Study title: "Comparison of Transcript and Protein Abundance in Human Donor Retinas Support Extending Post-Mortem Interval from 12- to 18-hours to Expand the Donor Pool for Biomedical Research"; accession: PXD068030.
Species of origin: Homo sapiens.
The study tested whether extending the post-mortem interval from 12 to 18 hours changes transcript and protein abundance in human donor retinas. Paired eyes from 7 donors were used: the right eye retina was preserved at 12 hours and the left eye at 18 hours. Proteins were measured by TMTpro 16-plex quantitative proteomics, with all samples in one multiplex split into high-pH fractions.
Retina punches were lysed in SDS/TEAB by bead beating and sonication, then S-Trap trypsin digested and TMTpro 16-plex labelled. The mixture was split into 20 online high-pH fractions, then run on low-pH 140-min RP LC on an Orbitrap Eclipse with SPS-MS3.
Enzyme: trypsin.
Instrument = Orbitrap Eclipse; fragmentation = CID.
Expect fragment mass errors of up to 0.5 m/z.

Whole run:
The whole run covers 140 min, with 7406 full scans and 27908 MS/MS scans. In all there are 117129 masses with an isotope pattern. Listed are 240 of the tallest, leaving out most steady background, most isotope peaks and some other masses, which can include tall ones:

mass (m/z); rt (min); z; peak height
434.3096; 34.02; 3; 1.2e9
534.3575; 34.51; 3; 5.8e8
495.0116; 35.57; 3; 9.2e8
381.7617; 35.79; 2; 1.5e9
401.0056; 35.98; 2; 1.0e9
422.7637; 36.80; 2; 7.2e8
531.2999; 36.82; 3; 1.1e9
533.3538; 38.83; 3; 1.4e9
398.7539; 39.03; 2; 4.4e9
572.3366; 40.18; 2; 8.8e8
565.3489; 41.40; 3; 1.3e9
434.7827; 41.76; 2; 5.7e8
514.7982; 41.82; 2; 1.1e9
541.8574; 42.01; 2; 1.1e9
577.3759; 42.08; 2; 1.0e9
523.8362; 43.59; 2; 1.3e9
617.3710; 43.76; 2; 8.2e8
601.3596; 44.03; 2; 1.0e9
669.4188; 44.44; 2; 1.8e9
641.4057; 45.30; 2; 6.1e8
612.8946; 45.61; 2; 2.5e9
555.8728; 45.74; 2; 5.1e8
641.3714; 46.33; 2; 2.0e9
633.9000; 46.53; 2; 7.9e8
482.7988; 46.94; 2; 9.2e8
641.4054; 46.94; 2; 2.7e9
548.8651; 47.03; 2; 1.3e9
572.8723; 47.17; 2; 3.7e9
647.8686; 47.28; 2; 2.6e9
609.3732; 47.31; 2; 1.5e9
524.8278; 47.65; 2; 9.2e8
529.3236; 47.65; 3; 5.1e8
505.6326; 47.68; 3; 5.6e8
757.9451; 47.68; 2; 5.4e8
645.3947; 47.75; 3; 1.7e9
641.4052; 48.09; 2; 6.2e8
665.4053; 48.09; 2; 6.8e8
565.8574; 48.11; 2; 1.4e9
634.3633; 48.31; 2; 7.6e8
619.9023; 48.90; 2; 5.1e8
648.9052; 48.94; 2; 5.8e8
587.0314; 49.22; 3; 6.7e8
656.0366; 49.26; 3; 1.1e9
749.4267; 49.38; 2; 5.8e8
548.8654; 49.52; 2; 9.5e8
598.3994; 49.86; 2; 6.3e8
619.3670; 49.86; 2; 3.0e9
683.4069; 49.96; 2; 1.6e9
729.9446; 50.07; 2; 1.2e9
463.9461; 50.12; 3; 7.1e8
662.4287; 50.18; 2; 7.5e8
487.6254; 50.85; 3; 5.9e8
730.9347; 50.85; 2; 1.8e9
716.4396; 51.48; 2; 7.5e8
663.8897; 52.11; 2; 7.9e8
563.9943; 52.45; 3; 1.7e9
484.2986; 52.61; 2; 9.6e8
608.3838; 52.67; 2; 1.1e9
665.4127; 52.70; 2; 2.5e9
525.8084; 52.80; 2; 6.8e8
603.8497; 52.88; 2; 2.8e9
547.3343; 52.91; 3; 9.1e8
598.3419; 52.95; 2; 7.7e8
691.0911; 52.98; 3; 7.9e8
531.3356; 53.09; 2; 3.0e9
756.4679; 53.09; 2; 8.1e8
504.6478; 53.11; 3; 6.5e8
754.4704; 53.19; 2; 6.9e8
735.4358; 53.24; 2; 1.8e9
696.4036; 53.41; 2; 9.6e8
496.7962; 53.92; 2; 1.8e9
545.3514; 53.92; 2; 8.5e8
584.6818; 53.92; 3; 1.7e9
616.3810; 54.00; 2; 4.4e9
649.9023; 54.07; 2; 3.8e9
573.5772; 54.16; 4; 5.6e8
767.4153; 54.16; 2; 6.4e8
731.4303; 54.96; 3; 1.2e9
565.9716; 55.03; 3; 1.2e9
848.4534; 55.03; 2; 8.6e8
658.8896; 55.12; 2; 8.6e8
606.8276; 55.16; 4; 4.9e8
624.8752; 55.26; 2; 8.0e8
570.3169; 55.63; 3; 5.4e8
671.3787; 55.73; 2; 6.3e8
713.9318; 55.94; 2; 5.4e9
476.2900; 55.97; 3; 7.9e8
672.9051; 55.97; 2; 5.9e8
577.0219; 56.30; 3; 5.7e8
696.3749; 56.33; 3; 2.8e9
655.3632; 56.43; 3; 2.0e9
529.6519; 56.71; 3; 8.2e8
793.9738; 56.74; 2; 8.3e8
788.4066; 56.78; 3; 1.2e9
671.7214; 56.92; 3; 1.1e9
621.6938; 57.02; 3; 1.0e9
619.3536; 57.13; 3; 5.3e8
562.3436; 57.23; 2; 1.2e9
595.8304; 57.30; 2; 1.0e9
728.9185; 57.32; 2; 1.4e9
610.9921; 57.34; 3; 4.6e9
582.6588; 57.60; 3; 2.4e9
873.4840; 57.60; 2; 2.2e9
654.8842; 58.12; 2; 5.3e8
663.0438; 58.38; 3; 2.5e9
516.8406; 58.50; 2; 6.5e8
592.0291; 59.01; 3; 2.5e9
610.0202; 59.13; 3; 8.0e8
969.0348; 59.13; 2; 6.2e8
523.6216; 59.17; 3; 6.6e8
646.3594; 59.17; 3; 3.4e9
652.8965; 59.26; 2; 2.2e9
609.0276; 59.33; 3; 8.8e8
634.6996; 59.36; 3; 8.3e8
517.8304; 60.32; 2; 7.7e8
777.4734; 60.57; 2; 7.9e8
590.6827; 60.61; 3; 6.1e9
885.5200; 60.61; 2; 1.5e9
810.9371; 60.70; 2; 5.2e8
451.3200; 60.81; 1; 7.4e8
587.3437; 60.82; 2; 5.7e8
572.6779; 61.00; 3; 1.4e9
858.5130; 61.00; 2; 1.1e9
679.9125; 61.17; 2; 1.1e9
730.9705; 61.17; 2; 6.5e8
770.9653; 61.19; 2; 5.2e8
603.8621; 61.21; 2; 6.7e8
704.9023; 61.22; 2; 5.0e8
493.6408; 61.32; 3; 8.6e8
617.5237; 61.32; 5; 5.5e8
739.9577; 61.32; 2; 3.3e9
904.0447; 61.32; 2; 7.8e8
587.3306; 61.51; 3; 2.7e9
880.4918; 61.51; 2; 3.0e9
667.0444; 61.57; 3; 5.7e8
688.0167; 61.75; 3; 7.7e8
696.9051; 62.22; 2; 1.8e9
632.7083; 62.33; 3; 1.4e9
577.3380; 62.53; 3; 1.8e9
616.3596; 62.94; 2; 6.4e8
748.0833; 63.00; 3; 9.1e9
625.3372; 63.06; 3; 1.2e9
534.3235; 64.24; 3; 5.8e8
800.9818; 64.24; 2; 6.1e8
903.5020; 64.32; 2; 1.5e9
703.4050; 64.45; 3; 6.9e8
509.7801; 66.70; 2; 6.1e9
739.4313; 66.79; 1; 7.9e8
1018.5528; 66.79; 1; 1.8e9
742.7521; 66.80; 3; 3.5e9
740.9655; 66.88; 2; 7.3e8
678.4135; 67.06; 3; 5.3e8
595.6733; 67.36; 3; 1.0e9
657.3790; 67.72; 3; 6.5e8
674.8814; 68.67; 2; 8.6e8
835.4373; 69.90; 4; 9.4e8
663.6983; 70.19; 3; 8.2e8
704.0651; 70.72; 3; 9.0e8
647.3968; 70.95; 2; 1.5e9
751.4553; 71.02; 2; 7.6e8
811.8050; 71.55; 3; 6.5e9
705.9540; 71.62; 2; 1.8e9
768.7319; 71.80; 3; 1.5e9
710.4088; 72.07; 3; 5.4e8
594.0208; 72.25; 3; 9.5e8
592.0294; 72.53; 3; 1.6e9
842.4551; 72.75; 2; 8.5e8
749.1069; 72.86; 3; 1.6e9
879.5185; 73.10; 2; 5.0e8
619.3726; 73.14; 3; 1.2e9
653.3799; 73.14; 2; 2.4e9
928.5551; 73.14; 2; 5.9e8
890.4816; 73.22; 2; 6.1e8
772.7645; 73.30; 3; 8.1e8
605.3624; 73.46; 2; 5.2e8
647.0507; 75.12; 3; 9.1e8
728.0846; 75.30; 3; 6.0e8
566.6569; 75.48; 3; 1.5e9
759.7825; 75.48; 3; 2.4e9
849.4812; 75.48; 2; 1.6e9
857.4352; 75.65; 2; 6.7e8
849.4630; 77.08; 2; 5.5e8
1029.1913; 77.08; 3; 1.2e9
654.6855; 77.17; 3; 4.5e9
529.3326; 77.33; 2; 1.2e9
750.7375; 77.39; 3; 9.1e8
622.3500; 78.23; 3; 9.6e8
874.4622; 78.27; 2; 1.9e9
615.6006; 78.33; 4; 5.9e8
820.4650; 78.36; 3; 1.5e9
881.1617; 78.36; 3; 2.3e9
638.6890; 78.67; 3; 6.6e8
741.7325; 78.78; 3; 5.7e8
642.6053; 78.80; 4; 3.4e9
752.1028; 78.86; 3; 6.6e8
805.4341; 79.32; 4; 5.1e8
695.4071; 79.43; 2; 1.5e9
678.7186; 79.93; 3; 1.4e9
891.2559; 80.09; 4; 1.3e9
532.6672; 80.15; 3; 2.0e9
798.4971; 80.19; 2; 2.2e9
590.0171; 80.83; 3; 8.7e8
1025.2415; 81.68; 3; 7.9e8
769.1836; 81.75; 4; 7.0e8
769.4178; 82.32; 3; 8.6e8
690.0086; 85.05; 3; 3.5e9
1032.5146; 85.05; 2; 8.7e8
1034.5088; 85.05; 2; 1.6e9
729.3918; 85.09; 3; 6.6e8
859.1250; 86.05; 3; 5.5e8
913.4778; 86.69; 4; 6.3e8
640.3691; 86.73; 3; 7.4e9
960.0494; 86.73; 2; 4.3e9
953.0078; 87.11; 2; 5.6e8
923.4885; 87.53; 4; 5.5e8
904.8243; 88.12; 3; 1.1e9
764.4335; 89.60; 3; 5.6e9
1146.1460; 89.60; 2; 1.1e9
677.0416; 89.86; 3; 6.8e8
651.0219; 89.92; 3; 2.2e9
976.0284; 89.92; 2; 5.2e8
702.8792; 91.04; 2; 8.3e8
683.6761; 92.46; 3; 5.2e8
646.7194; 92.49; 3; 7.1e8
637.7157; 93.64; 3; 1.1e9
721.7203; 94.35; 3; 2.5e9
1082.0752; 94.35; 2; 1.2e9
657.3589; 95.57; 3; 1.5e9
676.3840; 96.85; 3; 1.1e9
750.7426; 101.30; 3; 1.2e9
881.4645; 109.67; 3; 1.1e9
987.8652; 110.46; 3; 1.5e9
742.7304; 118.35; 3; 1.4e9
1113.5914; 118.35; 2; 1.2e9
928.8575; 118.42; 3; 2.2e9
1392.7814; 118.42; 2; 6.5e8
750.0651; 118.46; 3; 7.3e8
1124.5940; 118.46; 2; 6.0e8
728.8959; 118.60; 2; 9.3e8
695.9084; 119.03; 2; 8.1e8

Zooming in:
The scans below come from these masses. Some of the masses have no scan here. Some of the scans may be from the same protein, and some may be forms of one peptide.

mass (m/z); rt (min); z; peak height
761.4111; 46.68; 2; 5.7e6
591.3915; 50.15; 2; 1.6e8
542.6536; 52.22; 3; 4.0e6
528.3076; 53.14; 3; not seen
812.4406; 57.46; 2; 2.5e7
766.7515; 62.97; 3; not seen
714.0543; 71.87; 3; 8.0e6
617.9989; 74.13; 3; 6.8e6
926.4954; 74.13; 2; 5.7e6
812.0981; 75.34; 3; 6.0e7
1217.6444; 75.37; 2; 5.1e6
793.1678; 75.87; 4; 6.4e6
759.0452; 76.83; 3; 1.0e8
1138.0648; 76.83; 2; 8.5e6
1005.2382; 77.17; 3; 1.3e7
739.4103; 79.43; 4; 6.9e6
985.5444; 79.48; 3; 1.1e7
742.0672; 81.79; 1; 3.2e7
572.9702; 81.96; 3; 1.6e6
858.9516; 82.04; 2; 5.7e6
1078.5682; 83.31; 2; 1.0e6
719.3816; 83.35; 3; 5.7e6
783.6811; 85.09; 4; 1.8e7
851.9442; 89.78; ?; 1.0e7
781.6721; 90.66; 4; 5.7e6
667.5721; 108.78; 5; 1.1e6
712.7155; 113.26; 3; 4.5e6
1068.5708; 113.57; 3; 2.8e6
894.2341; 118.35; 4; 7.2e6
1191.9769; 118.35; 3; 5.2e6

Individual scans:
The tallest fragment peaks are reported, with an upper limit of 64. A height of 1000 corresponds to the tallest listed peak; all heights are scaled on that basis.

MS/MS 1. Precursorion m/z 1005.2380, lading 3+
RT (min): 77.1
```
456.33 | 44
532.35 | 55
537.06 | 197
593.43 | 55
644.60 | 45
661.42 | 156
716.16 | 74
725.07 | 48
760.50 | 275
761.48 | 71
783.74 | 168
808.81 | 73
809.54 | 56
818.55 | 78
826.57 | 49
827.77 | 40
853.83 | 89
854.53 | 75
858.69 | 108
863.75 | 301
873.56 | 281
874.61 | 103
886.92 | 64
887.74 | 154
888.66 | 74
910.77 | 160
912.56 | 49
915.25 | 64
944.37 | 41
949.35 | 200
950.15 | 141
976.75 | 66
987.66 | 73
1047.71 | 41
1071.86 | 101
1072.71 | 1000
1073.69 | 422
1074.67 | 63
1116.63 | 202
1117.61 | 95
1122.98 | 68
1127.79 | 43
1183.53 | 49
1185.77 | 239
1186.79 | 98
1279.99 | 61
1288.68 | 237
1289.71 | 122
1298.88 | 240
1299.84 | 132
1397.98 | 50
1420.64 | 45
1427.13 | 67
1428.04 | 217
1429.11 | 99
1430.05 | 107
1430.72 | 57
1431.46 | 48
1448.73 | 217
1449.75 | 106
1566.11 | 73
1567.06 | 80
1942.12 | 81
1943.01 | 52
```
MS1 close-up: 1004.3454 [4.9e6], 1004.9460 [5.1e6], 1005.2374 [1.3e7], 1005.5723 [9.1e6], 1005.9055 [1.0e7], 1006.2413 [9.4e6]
Potential peptides: {"(tmtpro)-GVAEVLQDGDC(cam)PAVLIPSK(tmtpro)PLAR": 0.99}
Protein: Choline transporter-like protein 2 (SLC44A2, Q8IWA5)
Fragment assignments:
- y4+, 456.33
- b3+, 532.35
- y7++, 537.06
- y8++, 593.43
- b4+, 661.42
- b11++, 725.07
- b5+, 760.50
- b5+ iso1, 761.48
- y12++, 783.74
- y13-H2O++, 854.53
- b14++, 858.69
- y13++, 863.75
- b6+, 873.56
- b6+ iso1, 874.61
- b15++, 915.25
- y15++, 949.35
- y7+, 1072.71
- y7+ iso1, 1073.69
- b8+, 1116.63
- b8+ iso1, 1117.61
- y18++, 1127.79
- y8+, 1185.77
- y8+ iso1, 1186.79
- b19++, 1279.99
- b10+, 1288.68
- b10+ iso1, 1289.71
- y9+, 1298.88
- y9+ iso1, 1299.84
- y10+, 1397.98
- b11-H2O+, 1430.72
- b11+, 1448.73
- b11+ iso1, 1449.75
- y12+, 1566.11
- y12+ iso1, 1567.06
- b16+, 1942.12
- b16+ iso1, 1943.01

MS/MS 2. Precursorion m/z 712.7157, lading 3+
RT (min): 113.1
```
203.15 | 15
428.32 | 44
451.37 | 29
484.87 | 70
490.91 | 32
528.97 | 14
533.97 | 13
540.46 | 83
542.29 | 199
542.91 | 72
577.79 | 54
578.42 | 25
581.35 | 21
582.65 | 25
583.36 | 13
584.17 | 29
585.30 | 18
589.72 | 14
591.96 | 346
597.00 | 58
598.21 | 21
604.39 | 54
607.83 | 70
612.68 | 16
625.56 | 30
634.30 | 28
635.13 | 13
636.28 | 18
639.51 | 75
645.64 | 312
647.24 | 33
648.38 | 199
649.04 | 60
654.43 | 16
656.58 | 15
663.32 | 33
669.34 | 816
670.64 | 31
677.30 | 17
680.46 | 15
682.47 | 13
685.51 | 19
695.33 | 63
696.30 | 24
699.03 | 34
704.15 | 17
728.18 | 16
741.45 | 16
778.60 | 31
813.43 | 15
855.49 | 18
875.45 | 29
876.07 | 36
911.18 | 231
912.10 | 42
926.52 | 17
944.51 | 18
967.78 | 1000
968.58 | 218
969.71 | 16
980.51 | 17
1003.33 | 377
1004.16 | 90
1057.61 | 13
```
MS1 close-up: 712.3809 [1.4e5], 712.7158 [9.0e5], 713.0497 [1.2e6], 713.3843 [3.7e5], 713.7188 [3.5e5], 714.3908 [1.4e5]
Potential peptides: {"(tmtpro)-FDLGQDVIDFTGHALAL": 0.99}
Protein: Rab GDP dissociation inhibitor alpha (GDI1, P31150) (or a close relative)
Fragment assignments:
- b7++, 540.46
- y6+, 581.35
- b8++, 597.00
- b9-H2O++, 645.64
- b11++, 778.60
- b13++, 875.45
- b14++, 911.18
- b15++, 967.78
- b16++, 1003.33

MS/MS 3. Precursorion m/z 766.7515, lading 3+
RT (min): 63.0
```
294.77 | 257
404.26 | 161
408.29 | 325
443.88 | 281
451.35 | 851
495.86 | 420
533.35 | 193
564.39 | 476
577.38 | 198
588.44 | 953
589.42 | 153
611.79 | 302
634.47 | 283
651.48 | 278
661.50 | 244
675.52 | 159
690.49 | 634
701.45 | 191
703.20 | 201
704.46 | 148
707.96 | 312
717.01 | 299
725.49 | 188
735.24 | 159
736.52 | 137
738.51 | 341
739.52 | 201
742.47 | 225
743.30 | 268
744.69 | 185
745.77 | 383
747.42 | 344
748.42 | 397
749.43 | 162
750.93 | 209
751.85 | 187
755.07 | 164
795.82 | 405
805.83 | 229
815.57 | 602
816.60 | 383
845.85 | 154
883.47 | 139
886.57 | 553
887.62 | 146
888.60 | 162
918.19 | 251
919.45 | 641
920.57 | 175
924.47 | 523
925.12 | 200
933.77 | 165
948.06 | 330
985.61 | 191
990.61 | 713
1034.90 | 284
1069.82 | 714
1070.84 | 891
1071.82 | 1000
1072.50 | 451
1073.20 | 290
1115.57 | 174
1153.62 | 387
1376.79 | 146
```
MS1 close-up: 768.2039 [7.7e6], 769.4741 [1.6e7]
Potential peptides: {"(tmtpro)-VETIGDAYC(cam)VAGGLHK(tmtpro)": 0.99}
Protein: Guanylate cyclase soluble subunit alpha-1 (GUCY1A1, Q02108)
Fragment assignments:
- y2++, 294.77
- b1+, 404.26
- y5++, 408.29
- y6++, 443.88
- y1+, 451.35
- b2+, 533.35
- b8++, 577.38
- y2+, 588.44
- y2+ iso1, 589.42
- b3+, 634.47
- y10++, 690.49
- y3+, 701.45
- b11++, 742.47
- b4+, 747.42
- y5+, 815.57
- y5+ iso1, 816.60
- y14++, 883.47
- y6+, 886.57
- y6+ iso1, 887.62
- b6+, 919.45
- b6+ iso1, 920.57
- b15++, 924.47
- y15++, 948.06
- y7+, 985.61
- b7+, 990.61
- b8+, 1153.62

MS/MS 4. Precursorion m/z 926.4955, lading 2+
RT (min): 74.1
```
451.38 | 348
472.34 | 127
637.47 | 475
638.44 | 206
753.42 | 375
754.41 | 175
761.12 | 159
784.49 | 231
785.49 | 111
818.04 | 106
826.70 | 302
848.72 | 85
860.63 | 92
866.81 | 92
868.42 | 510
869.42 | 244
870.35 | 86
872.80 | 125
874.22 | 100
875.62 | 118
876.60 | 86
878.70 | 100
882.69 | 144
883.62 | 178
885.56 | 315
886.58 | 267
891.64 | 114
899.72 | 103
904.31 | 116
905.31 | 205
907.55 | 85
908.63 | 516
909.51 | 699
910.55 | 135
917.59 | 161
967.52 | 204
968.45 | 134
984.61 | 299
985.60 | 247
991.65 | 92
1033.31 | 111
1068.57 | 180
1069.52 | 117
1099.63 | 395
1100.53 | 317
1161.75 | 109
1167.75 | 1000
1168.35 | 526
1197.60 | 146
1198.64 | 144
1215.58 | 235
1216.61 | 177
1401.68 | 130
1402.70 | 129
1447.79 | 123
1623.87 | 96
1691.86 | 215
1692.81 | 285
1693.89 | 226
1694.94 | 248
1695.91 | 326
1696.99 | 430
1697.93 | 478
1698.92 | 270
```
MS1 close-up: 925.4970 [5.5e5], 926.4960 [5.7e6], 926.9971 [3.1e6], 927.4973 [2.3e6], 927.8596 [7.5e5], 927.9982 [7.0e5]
Potential peptides: {"(tmtpro)-TMTDDVTFWK(tmtpro)": 0.99}
Protein: Clathrin heavy chain 1 (CLTC, Q00610)
Fragment assignments:
- y1+, 451.38
- y2+, 637.47
- b4+, 753.42
- b4+ iso1, 754.41
- y3+, 784.49
- y3+ iso1, 785.49
- b5+, 868.42
- b5+ iso1, 869.42
- y4+, 885.56
- prec-H2O++, 917.59
- b6+, 967.52
- b6+ iso1, 968.45
- y5+, 984.61
- b7+, 1068.57
- b7+ iso1, 1069.52
- y6+, 1099.63
- y6+ iso1, 1100.53
- b8-H2O+ or y7-NH3+, 1197.60
- b8+, 1215.58
- b8+ iso1, 1216.61
- b9+, 1401.68
- b9+ iso1, 1402.70

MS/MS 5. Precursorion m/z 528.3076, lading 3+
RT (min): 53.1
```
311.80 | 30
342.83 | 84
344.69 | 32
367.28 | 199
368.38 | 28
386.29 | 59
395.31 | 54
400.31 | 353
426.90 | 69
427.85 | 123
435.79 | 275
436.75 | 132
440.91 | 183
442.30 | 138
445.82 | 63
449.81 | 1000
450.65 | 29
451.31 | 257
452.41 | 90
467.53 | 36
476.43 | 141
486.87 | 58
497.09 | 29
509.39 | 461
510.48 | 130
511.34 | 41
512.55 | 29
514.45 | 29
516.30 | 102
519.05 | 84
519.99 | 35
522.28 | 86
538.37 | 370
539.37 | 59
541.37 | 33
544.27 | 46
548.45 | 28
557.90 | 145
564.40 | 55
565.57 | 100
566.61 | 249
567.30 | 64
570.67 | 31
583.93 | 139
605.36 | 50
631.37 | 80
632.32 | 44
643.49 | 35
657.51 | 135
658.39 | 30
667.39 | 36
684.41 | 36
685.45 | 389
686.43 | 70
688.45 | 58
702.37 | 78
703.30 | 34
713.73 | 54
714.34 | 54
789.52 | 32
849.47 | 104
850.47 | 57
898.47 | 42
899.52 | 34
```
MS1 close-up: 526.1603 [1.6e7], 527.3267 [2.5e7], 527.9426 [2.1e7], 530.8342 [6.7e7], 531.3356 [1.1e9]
Potential peptides: {"(tmtpro)-HLEDVFSK(tmtpro)": 0.99}
Protein: Beta-Ala-His dipeptidase (CNDP1, Q96KN2)
Fragment assignments:
- b3++, 342.83
- b4++, 400.31
- b5-H2O++, 440.91
- b1+, 442.30
- b5++, 449.81
- y1+, 451.31
- y1+ iso1, 452.41
- prec-H2O+++, 522.28
- y2+, 538.37
- y2+ iso1, 539.37
- b7-H2O++, 557.90
- b3+, 684.41
- y3+, 685.45
- y3+ iso1, 686.43
- b5+, 898.47

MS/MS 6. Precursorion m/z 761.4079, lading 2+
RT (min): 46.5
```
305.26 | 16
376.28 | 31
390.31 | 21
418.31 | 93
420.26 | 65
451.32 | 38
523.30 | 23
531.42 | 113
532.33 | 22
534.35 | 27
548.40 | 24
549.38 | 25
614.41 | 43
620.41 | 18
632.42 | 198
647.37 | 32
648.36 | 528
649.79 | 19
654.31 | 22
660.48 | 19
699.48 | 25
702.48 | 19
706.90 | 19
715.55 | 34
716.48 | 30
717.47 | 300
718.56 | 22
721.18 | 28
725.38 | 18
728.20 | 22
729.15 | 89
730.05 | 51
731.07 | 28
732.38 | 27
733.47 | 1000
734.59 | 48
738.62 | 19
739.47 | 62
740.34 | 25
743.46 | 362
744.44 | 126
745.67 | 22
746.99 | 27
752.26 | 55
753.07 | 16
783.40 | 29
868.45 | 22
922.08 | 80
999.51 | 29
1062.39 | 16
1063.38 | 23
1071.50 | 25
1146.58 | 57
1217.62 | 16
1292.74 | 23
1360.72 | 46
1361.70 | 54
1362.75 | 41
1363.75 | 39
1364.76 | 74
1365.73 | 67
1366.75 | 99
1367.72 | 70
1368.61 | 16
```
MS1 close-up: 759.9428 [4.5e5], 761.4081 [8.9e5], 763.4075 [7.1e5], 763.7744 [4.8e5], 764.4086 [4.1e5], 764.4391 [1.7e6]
Potential peptides: {"(tmtpro)-AFMEC(cam)QK(tmtpro)": 0.90}
Protein: General transcription factor 3C polypeptide 1 (GTF3C1, Q12789)
Fragment assignments:
- b1+, 376.28
- y1+, 451.32
- b2+, 523.30
- b3+, 654.31
- y3+, 739.47
- y3+ iso1, 740.34
- b4+, 783.40
- y4+, 868.45
- y5+, 999.51
- b6+, 1071.50
- y6+, 1146.58

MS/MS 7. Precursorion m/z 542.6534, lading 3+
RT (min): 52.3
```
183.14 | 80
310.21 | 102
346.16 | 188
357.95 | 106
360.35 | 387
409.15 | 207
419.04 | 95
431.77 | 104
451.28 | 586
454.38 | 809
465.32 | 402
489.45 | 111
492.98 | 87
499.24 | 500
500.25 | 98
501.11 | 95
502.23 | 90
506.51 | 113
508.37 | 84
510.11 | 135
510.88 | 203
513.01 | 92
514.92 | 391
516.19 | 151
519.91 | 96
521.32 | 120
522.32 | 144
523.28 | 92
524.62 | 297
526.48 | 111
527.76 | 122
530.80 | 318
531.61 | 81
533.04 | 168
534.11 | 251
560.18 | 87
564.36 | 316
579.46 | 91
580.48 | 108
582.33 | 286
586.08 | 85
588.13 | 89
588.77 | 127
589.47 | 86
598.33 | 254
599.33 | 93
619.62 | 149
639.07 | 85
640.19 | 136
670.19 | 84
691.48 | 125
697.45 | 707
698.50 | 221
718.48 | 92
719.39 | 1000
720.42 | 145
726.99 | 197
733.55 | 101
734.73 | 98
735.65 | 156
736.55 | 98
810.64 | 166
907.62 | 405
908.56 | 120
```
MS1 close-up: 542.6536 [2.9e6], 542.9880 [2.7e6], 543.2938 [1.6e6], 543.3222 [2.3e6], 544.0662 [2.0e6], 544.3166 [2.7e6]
Potential peptides: {"(tmtpro)-NYHPIVVPGLGR": 0.99}
Protein: General transcription factor 3C polypeptide 1 (GTF3C1, Q12789)
Fragment assignments:
- b3++, 360.35
- y9++, 454.38
- b5++, 465.32
- y5+, 499.24
- y5+ iso1, 500.25
- b6++, 514.92
- b7++ or b2-H2O+, 564.36
- b2+, 582.33
- y6+, 598.33
- y6+ iso1, 599.33
- y7+, 697.45
- y7+ iso1, 698.50
- b3+, 719.39
- b3+ iso1, 720.42
- y9+, 907.62
- y9+ iso1, 908.56

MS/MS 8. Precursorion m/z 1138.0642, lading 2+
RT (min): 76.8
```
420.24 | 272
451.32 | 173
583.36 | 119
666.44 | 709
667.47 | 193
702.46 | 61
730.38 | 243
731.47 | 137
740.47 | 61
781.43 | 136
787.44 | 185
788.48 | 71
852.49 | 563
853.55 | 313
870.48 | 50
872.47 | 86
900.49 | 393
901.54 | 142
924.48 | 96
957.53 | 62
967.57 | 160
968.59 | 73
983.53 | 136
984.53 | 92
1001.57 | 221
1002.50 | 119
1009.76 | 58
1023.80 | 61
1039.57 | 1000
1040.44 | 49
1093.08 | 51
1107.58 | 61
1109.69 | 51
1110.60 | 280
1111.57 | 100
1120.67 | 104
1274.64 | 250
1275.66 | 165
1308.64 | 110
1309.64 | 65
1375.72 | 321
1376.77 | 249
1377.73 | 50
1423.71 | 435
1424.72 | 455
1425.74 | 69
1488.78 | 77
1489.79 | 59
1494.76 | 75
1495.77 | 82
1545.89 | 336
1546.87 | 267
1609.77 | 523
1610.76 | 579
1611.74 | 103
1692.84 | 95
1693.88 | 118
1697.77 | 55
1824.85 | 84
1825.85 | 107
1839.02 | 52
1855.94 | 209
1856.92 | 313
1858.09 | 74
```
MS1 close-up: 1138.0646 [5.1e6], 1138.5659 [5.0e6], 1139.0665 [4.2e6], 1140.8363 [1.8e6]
Potential peptides: {"(tmtpro)-DYFGLTFC(cam)DADSQK(tmtpro)": 0.99}
Protein: Band 4.1-like protein 1 (EPB41L1, Q9H4G0)
Fragment assignments:
- b1+, 420.24
- y1+, 451.32
- b2+, 583.36
- y3+, 666.44
- y3+ iso1, 667.47
- a3+, 702.46
- b3+, 730.38
- b3+ iso1, 731.47
- y4+, 781.43
- b4+, 787.44
- b4+ iso1, 788.48
- y5+, 852.49
- y5+ iso1, 853.55
- a5+, 872.47
- b5+, 900.49
- b5+ iso1, 901.54
- y6+, 967.57
- y6+ iso1, 968.59
- b6-H2O+, 983.53
- b6-H2O+ iso1, 984.53
- b6+, 1001.57
- b6+ iso1, 1002.50
- y7-H2O+, 1109.69
- y7-NH3+, 1110.60
- y7-NH3+ iso1, 1111.57
- a7+, 1120.67
- y8+, 1274.64
- y8+ iso1, 1275.66
- b8+, 1308.64
- b8+ iso1, 1309.64
- y9+, 1375.72
- y9+ iso1, 1376.77
- b9+, 1423.71
- b9+ iso1, 1424.72
- y10+, 1488.78
- y10+ iso1, 1489.79
- b10+, 1494.76
- b10+ iso1, 1495.77
- y11+, 1545.89
- y11+ iso1, 1546.87
- b11+, 1609.77
- b11+ iso1, 1610.76
- y12+, 1692.84
- y12+ iso1, 1693.88
- b13+, 1824.85
- b13+ iso1, 1825.85
- y13-NH3+, 1839.02
- y13+, 1855.94

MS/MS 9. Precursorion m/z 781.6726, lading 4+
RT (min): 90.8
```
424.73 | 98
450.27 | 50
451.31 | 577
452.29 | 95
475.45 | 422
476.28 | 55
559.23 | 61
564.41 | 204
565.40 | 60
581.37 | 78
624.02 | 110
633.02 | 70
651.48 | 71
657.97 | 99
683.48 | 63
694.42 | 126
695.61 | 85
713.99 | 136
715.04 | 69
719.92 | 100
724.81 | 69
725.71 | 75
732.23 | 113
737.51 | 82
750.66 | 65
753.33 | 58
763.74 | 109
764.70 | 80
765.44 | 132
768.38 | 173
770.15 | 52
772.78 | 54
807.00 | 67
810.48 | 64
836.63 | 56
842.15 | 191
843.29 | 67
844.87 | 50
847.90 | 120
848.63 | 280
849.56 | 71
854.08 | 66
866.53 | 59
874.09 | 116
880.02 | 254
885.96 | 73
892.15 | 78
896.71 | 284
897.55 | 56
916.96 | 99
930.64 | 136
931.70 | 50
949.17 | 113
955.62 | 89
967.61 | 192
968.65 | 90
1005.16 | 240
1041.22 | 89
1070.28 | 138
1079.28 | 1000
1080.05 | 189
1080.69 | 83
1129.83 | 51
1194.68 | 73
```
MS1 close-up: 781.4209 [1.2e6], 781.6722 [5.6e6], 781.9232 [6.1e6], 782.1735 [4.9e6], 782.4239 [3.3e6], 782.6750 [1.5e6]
Potential peptides: {"(tmtpro)-EFIATTPSITTETISTTMENSLK(tmtpro)": 0.99}
Protein: Band 4.1-like protein 1 (EPB41L1, Q9H4G0)
Fragment assignments:
- y1+, 451.31
- y1+ iso1, 452.29
- y2+, 564.41
- y2+ iso1, 565.40
- b2+, 581.37
- y3+, 651.48
- y9++, 657.97
- b3+, 694.42
- y4+ or b4+, 765.44
- b5+, 866.53
- y13++, 880.02
- b14-H2O++, 896.71
- y14++, 930.64
- b15++, 949.17
- b6+, 967.61
- b6+ iso1, 968.65
- b17-H2O++, 1041.22
- y17++, 1079.28
- y18++, 1129.83

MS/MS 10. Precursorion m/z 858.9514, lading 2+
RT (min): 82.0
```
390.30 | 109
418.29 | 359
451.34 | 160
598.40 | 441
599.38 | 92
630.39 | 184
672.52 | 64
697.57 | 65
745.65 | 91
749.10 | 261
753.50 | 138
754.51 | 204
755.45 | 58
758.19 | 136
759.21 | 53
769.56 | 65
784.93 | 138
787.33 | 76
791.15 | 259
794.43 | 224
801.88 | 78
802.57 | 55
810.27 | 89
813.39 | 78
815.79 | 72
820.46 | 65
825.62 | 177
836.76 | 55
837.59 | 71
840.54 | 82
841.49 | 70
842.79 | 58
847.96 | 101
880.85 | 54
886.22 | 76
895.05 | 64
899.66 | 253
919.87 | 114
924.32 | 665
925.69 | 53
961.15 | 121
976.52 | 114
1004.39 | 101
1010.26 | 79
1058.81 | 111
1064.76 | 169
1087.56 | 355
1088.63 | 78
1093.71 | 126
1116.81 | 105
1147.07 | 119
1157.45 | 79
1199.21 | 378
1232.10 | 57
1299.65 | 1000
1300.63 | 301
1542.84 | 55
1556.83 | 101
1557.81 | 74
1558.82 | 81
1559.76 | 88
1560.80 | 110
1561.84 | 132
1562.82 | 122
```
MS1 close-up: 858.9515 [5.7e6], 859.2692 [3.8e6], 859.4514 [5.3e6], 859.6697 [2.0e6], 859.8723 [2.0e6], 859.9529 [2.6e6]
Potential peptides: {"(tmtpro)-LPDFSYC(cam)ILER": 0.90}
Protein: General transcription factor 3C polypeptide 1 (GTF3C1, Q12789)
Fragment assignments:
- a1+, 390.30
- b1+, 418.29
- b3+, 630.39
- y8+, 1087.56
- y8+ iso1, 1088.63
- y10+, 1299.65
- b10+, 1542.84

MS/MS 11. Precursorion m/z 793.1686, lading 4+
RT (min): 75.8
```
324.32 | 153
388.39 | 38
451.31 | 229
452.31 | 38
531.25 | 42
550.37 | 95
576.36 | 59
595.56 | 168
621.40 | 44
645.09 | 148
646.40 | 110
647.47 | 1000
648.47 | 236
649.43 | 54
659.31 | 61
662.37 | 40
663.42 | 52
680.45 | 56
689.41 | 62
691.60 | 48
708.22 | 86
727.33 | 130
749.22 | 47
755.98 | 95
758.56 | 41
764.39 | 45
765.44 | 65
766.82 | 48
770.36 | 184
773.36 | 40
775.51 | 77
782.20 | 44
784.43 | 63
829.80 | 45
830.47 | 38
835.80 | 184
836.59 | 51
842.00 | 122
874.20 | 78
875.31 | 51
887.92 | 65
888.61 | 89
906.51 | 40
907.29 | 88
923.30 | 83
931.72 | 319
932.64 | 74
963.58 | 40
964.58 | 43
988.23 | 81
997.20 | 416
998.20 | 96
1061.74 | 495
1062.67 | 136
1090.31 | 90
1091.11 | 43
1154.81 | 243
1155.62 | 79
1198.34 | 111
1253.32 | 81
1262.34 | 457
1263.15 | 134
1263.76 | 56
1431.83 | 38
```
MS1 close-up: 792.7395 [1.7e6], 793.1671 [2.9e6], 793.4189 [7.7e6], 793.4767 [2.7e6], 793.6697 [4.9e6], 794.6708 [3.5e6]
Potential peptides: {"(tmtpro)-TVALVTDNAVYHWSMEGESQPVK(tmtpro)": 0.99}
Protein: Clathrin heavy chain 1 (CLTC, Q00610)
Fragment assignments:
- y3++, 324.32
- y4++, 388.39
- y1+, 451.31
- y1+ iso1, 452.31
- y2+, 550.37
- b3+, 576.36
- b9++, 595.56
- b10++, 645.09
- y3+, 647.47
- y3+ iso1, 648.47
- b4+, 689.41
- y4-NH3+, 758.56
- b5-H2O+, 770.36
- y4+, 775.51
- b13++, 887.92
- b14++, 931.72
- b15-H2O++, 988.23
- b15++, 997.20
- b16++, 1061.74
- b17++, 1090.31
- b18++, 1154.81
- b19++, 1198.34
- b20-H2O++, 1253.32
- b20++, 1262.34

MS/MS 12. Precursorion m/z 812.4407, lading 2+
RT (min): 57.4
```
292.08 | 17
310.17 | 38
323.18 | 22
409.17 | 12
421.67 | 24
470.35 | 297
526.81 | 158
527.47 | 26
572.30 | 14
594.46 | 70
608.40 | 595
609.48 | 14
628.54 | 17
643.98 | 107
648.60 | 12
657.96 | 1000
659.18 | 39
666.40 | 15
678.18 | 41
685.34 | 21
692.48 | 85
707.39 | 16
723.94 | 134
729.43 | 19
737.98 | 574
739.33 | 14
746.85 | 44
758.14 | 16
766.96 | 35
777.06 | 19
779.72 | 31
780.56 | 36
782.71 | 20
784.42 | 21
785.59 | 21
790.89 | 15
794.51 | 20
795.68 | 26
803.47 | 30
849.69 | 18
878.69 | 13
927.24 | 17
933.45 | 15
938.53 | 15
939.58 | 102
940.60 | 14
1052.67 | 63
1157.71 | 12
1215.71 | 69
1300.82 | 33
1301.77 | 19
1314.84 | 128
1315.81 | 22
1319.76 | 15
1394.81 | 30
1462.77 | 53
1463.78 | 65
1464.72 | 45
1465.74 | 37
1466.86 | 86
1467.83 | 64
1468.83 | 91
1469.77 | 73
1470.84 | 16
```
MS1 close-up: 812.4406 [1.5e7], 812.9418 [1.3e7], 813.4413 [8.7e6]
Potential peptides: {"(tmtpro)-K(tmtpro)SDIYVC(cam)M": 0.98}
Protein: Rab GDP dissociation inhibitor alpha (GDI1, P31150) (or a close relative)
Fragment assignments:
- y2+, 310.17
- y3+, 409.17
- b4++, 526.81
- b5++, 608.40
- b6++, 657.96
- y5+, 685.34
- b7++, 737.98
- prec-H2O++, 803.47
- b3+, 939.58
- b3+ iso1, 940.60
- b4+, 1052.67
- b5+, 1215.71
- b6+, 1314.84
- b6+ iso1, 1315.81

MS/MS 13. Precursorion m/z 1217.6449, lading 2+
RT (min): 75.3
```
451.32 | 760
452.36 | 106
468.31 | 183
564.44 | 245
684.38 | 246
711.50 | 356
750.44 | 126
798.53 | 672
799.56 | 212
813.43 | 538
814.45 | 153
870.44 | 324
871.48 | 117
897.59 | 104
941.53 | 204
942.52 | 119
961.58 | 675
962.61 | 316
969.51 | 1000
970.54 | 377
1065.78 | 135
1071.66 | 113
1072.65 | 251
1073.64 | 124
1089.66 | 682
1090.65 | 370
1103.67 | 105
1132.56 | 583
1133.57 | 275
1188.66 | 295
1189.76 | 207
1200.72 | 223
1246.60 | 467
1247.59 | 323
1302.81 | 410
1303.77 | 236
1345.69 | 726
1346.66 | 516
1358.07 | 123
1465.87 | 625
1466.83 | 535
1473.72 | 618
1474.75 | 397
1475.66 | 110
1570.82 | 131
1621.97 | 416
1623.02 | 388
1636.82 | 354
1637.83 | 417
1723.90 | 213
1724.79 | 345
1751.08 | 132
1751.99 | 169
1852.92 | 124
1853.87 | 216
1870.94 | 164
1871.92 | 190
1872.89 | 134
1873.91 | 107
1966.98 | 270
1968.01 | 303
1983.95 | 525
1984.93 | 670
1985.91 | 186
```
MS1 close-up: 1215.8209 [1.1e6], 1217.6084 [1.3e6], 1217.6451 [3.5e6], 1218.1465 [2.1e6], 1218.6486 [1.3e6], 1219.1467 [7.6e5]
Potential peptides: {"(tmtpro)-YSEEGVYNVQYSFIK(tmtpro)": 0.99}
Protein: Palmitoyl-protein thioesterase ABHD10, mitochondrial (ABHD10, Q9NUJ1)
Fragment assignments:
- y1+, 451.32
- y1+ iso1, 452.36
- b1+, 468.31
- y2+, 564.44
- b3+, 684.38
- y3+, 711.50
- y4+, 798.53
- y4+ iso1, 799.56
- b4+, 813.43
- b4+ iso1, 814.45
- b5+, 870.44
- b5+ iso1, 871.48
- a6+, 941.53
- y5+, 961.58
- y5+ iso1, 962.61
- b6+, 969.51
- b6+ iso1, 970.54
- y6-H2O+, 1071.66
- y6-NH3+, 1072.65
- y6-NH3+ iso1, 1073.64
- y6+, 1089.66
- y6+ iso1, 1090.65
- b7+, 1132.56
- b7+ iso1, 1133.57
- y7+, 1188.66
- y7+ iso1, 1189.76
- b8+, 1246.60
- b8+ iso1, 1247.59
- y8+, 1302.81
- y8+ iso1, 1303.77
- b9+, 1345.69
- b9+ iso1, 1346.66
- y9+, 1465.87
- y9+ iso1, 1466.83
- b10+, 1473.72
- b10+ iso1, 1474.75
- y11+, 1621.97
- y11+ iso1, 1623.02
- b11+, 1636.82
- b11+ iso1, 1637.83
- b12+, 1723.90
- y12+, 1751.08
- y12+ iso1, 1751.99
- b13-H2O+, 1852.92
- b13-NH3+, 1853.87
- b13+, 1870.94
- b13+ iso1, 1871.92
- y14+ or b14-NH3+, 1966.98
- b14+, 1983.95
- b14+ iso1, 1984.93

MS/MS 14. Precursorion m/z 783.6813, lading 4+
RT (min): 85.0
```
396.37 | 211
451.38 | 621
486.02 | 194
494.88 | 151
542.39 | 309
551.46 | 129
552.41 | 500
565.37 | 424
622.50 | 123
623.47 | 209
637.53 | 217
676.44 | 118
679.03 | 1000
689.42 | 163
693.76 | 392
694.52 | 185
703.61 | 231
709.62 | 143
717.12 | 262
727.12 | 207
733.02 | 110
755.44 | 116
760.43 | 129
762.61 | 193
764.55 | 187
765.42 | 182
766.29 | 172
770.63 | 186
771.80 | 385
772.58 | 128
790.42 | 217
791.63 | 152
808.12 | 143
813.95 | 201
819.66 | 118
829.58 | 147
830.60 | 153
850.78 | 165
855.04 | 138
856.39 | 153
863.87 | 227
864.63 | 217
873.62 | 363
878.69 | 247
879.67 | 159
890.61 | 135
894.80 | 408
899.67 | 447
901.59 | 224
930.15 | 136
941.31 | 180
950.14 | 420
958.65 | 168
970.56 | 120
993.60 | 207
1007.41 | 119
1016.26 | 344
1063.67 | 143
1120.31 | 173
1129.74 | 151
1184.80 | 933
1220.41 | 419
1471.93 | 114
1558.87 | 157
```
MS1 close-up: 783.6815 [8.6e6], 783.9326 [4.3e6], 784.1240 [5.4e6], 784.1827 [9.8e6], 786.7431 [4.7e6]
Potential peptides: {"(tmtpro)-IGDVVLSIDGINAQGMTHLEAQNK(tmtpro)": 0.99}
Protein: PDZ and LIM domain protein 5 (PDLIM5, Q96HC4)
Fragment assignments:
- y1+, 451.38
- y2+, 565.37
- y3-NH3+, 676.44
- b4+, 689.42
- y10++, 717.12
- y4+, 764.55
- b14++, 850.78
- y13++, 873.62
- b6+, 901.59
- y14++, 930.15
- y15++, 958.65
- b7-H2O+, 970.56
- y16++, 1016.26
- b18++ or y17-H2O++, 1063.67
- b19++, 1120.31
- b20++, 1184.80
- b21++, 1220.41

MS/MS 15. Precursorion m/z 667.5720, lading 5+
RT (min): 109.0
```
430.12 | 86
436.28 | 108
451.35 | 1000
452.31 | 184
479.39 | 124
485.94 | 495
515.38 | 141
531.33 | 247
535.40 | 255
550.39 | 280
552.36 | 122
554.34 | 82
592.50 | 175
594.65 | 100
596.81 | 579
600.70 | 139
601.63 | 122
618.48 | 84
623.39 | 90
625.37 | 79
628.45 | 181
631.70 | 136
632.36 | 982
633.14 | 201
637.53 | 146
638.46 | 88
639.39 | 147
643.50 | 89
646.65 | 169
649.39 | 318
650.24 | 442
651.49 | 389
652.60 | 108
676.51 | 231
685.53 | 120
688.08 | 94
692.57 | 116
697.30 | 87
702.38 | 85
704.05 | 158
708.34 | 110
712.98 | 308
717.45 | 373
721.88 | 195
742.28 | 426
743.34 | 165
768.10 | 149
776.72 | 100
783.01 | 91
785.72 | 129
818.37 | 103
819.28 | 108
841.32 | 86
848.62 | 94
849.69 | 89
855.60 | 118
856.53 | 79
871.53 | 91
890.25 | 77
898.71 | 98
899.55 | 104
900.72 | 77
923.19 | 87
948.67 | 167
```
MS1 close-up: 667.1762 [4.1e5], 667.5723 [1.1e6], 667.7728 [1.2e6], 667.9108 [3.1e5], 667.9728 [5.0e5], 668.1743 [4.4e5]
Potential peptides: {"(tmtpro)-PLIDQVVQTALSETQDPEEVSVTVK(tmtpro)": 0.90}
Protein: Clathrin heavy chain 1 (CLTC, Q00610)
Fragment assignments:
- y1+, 451.35
- y1+ iso1, 452.31
- b2+, 515.38
- y2+, 550.39
- b3+, 628.45
- y3+, 651.49
- y3+ iso1, 652.60
- b12++, 785.72
- y12++, 818.37
- b5+, 871.53

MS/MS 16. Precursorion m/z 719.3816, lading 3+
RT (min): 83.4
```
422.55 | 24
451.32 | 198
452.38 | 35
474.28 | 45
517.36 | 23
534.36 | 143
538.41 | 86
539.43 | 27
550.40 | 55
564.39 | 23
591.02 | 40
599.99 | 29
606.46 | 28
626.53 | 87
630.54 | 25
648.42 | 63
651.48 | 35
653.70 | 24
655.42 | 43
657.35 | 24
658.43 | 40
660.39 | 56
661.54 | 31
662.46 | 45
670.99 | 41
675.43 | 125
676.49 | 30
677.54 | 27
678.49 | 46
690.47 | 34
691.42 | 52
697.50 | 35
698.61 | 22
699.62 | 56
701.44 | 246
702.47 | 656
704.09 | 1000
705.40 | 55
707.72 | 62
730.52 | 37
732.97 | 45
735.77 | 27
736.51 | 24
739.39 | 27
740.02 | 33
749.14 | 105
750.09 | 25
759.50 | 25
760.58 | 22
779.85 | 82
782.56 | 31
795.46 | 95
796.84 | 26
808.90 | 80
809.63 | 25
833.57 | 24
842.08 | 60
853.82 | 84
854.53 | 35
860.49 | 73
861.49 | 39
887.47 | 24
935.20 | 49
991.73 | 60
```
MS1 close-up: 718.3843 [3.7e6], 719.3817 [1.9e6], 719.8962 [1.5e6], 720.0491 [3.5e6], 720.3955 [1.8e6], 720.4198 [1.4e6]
Potential peptides: {"(tmtpro)-LVSASYDGTAQVWDALR": 0.90}
Protein: Gem-associated protein 5 (GEMIN5, Q8TEQ6)
Fragment assignments:
- y4+, 474.28
- b2+, 517.36
- b10-H2O++, 626.53
- y5+, 660.39
- y5+ iso1, 661.54
- b4+, 675.43
- b4+ iso1, 676.49
- b12++, 749.14
- y6+, 759.50
- y7+, 887.47

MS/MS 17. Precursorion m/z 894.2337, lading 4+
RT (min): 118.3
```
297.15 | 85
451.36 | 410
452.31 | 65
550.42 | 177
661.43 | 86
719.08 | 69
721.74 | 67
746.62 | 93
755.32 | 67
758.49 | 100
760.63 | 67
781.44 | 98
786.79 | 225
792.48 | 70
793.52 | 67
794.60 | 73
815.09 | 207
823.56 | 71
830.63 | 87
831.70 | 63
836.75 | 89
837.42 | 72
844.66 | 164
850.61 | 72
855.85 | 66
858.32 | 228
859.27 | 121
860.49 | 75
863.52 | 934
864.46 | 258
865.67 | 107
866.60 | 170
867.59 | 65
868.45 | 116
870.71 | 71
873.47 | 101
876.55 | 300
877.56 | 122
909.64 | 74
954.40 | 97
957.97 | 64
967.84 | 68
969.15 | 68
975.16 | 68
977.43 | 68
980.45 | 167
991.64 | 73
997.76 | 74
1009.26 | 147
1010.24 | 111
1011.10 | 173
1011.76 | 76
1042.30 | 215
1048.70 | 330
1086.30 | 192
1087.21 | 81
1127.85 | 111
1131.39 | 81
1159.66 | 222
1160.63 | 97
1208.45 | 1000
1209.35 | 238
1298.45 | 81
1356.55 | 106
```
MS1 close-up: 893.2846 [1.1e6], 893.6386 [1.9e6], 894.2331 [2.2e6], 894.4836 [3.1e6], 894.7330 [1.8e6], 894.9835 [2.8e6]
Potential peptides: {"(tmtpro)-INEMAPAQPGPQEVFLQVLNLADDEVK(tmtpro)": 0.90}
Protein: Solute carrier family 15 member 2 (SLC15A2, Q16348)
Fragment assignments:
- y1+, 451.36
- y1+ iso1, 452.31
- y2+, 550.42
- b3+, 661.43
- b4+, 792.48
- y4+, 794.60
- b5+, 863.52
- b5+ iso1, 864.46
- y5+, 909.64
- y14++, 954.40
- y6+, 980.45
- b18++, 1127.85
- y17++, 1131.39
- b8+ or y18++, 1159.66
- y19++, 1208.45
- y22++, 1356.55

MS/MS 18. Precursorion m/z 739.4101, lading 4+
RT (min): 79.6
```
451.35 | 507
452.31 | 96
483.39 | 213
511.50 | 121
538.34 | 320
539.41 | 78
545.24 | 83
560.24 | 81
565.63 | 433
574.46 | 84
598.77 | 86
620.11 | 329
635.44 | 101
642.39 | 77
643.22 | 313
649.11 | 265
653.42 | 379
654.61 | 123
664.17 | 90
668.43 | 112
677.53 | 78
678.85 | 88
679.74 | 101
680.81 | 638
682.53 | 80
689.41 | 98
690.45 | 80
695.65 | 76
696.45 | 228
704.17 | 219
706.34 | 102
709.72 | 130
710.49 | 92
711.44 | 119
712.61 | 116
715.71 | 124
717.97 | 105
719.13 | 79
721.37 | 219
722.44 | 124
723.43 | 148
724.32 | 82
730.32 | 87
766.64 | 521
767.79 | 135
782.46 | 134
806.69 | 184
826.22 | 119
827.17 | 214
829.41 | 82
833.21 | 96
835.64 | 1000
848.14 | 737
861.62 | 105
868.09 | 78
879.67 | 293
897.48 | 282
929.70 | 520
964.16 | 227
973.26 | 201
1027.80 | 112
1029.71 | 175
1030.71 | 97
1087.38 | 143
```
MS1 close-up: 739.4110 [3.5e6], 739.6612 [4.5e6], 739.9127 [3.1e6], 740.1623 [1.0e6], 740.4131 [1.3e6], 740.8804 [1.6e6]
Potential peptides: {"(tmtpro)-DLK(tmtpro)PENLLYYSLDEDSK(tmtpro)": 0.99}
Protein: Calcium/calmodulin-dependent protein kinase type 1 (CAMK1, Q14012)
Fragment assignments:
- y1+, 451.35
- y1+ iso1, 452.31
- b3++, 483.39
- y2+, 538.34
- y2+ iso1, 539.41
- y3-H2O+, 635.44
- y3+, 653.42
- y3+ iso1, 654.61
- b8++, 766.64
- y4+, 782.46
- b9++, 848.14
- y5+, 897.48
- b10++, 929.70
- b11++, 973.26
- b12++, 1029.71
- b13++, 1087.38

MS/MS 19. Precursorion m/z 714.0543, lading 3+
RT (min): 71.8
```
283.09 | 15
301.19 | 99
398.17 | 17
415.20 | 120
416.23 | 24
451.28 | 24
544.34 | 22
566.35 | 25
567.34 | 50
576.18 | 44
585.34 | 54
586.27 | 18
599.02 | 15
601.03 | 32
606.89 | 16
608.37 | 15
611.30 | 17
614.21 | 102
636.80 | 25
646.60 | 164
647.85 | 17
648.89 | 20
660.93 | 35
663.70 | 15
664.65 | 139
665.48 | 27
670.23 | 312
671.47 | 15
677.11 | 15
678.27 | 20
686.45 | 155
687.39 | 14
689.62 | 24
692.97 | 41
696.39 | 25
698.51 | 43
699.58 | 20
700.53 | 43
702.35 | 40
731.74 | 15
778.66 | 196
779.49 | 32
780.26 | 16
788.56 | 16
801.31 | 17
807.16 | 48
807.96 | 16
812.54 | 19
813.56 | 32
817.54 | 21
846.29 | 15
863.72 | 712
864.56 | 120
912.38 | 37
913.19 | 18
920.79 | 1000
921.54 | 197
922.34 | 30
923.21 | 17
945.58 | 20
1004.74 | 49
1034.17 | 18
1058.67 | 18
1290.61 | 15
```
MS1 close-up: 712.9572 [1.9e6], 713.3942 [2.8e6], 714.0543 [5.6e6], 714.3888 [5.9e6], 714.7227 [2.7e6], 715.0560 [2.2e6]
Potential peptides: {"(tmtpro)-FQEHLQLQNLGINPAN": 0.99}
Protein: Clathrin heavy chain 1 (CLTC, Q00610)
Fragment assignments:
- y3+, 301.19
- y4+, 415.20
- y4+ iso1, 416.23
- b6++, 544.34
- y6-H2O+, 567.34
- y6+, 585.34
- y6+ iso1, 586.27
- b7++, 601.03
- b8++, 664.65
- y7+, 698.51
- y7+ iso1, 699.58
- b10++, 778.66
- b11++, 807.16
- b12++, 863.72
- b13++, 920.79
- b15++, 1004.74

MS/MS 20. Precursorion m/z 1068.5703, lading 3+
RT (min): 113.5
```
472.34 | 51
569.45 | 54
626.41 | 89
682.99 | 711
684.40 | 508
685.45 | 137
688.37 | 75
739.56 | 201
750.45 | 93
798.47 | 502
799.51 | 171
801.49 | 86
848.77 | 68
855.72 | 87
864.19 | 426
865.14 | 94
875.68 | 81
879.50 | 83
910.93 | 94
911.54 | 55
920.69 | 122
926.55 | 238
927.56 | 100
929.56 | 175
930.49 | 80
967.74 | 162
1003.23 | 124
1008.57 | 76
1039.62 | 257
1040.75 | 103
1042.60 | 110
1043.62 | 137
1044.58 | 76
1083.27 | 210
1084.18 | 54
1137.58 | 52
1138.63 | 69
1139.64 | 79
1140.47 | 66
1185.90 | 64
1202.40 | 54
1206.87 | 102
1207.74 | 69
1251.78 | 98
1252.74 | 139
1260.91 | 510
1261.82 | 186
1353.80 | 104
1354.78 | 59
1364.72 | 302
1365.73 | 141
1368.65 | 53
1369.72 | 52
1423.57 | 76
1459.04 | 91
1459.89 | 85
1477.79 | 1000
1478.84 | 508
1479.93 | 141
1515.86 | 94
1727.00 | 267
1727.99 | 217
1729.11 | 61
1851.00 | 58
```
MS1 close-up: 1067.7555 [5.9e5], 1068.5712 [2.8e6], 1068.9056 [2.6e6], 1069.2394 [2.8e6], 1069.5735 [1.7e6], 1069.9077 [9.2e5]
Potential peptides: {"(tmtpro)-SVC(cam)VEEENIIPYITNVLQNPDLALR": 0.99}
Protein: Clathrin heavy chain 1 (CLTC, Q00610)
Fragment assignments:
- y4+, 472.34
- b8++, 626.41
- b9++, 682.99
- y6+, 684.40
- y6+ iso1, 685.45
- b10++, 739.56
- b4+, 750.45
- y7+, 798.47
- y7+ iso1, 799.51
- y15++, 864.19
- b5+, 879.50
- y16-H2O++, 911.54
- y16++, 920.69
- y8+, 926.55
- y8+ iso1, 927.56
- b14-H2O++, 967.74
- b6+, 1008.57
- y9+, 1039.62
- y9+ iso1, 1040.75
- b16++, 1083.27
- b7+, 1137.58
- y10+, 1138.63
- b17++, 1139.64
- b19-H2O++ or b8+, 1251.78
- y11+, 1252.74
- b19++, 1260.91
- y12+, 1353.80
- y12+ iso1, 1354.78
- b9+, 1364.72
- b9+ iso1, 1365.73
- b22++, 1423.57
- b23++, 1459.04
- b10+, 1477.79
- b10+ iso1, 1478.84
- y15+, 1727.00
- y15+ iso1, 1727.99
- b13+, 1851.00

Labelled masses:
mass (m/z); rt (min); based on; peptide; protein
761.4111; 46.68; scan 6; (tmtpro)-AFMEC(cam)QK(tmtpro); GTF3C1
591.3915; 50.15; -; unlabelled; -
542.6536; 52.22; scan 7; (tmtpro)-NYHPIVVPGLGR; GTF3C1
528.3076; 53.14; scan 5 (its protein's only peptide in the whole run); (tmtpro)-HLEDVFSK(tmtpro); CNDP1 (rests on one peptide)
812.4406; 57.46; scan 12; (tmtpro)-K(tmtpro)SDIYVC(cam)M; GDI1 (or a close relative)
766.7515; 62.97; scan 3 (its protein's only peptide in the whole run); (tmtpro)-VETIGDAYC(cam)VAGGLHK(tmtpro); GUCY1A1 (rests on one peptide)
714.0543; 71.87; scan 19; (tmtpro)-FQEHLQLQNLGINPAN; CLTC
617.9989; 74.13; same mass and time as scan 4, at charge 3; (tmtpro)-TMTDDVTFWK(tmtpro); CLTC
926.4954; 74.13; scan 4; (tmtpro)-TMTDDVTFWK(tmtpro); CLTC
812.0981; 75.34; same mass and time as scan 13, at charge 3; (tmtpro)-YSEEGVYNVQYSFIK(tmtpro); ABHD10
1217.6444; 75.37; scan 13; (tmtpro)-YSEEGVYNVQYSFIK(tmtpro); ABHD10
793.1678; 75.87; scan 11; (tmtpro)-TVALVTDNAVYHWSMEGESQPVK(tmtpro); CLTC
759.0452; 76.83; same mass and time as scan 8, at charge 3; (tmtpro)-DYFGLTFC(cam)DADSQK(tmtpro); EPB41L1
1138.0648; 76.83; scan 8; (tmtpro)-DYFGLTFC(cam)DADSQK(tmtpro); EPB41L1
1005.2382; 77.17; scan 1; (tmtpro)-GVAEVLQDGDC(cam)PAVLIPSK(tmtpro)PLAR; SLC44A2
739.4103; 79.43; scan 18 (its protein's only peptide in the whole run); (tmtpro)-DLK(tmtpro)PENLLYYSLDEDSK(tmtpro); CAMK1 (rests on one peptide)
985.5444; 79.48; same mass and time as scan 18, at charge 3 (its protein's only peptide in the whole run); (tmtpro)-DLK(tmtpro)PENLLYYSLDEDSK(tmtpro); CAMK1 (rests on one peptide)
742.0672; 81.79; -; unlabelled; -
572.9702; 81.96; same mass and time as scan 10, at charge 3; (tmtpro)-LPDFSYC(cam)ILER; GTF3C1
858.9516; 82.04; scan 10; (tmtpro)-LPDFSYC(cam)ILER; GTF3C1
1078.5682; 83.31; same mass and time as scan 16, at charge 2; (tmtpro)-LVSASYDGTAQVWDALR; GEMIN5
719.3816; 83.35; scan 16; (tmtpro)-LVSASYDGTAQVWDALR; GEMIN5
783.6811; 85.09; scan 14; (tmtpro)-IGDVVLSIDGINAQGMTHLEAQNK(tmtpro); PDLIM5
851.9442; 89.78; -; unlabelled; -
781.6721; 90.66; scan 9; (tmtpro)-EFIATTPSITTETISTTMENSLK(tmtpro); EPB41L1
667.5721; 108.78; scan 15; (tmtpro)-PLIDQVVQTALSETQDPEEVSVTVK(tmtpro); CLTC
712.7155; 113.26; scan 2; (tmtpro)-FDLGQDVIDFTGHALAL; GDI1 (or a close relative)
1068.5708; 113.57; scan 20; (tmtpro)-SVC(cam)VEEENIIPYITNVLQNPDLALR; CLTC
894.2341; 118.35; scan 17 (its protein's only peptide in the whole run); (tmtpro)-INEMAPAQPGPQEVFLQVLNLADDEVK(tmtpro); SLC15A2 (rests on one peptide)
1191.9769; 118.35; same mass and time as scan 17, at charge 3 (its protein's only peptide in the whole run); (tmtpro)-INEMAPAQPGPQEVFLQVLNLADDEVK(tmtpro); SLC15A2 (rests on one peptide)

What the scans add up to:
- Scans 2 and 12: 2 peptides of Rab GDP dissociation inhibitor alpha (GDI1, P31150). These scans cover residues 175-191 and 329-336 of its 447 residues. Each could also come from a close relative.
- Scans 4, 11, 15, 19 and 20: 5 peptides of Clathrin heavy chain 1 (CLTC, Q00610). These scans cover residues 9-24, 103-112, 118-140, 326-350 and 969-993 of its 1675 residues.
- Scans 6, 7 and 10: 3 peptides of General transcription factor 3C polypeptide 1 (GTF3C1, Q12789). These scans cover residues 173-183, 778-789 and 1467-1473 of its 2109 residues.
- Scans 8 and 9: 2 peptides of Band 4.1-like protein 1 (EPB41L1, Q9H4G0). These scans cover residues 136-149 and 739-761 of its 881 residues.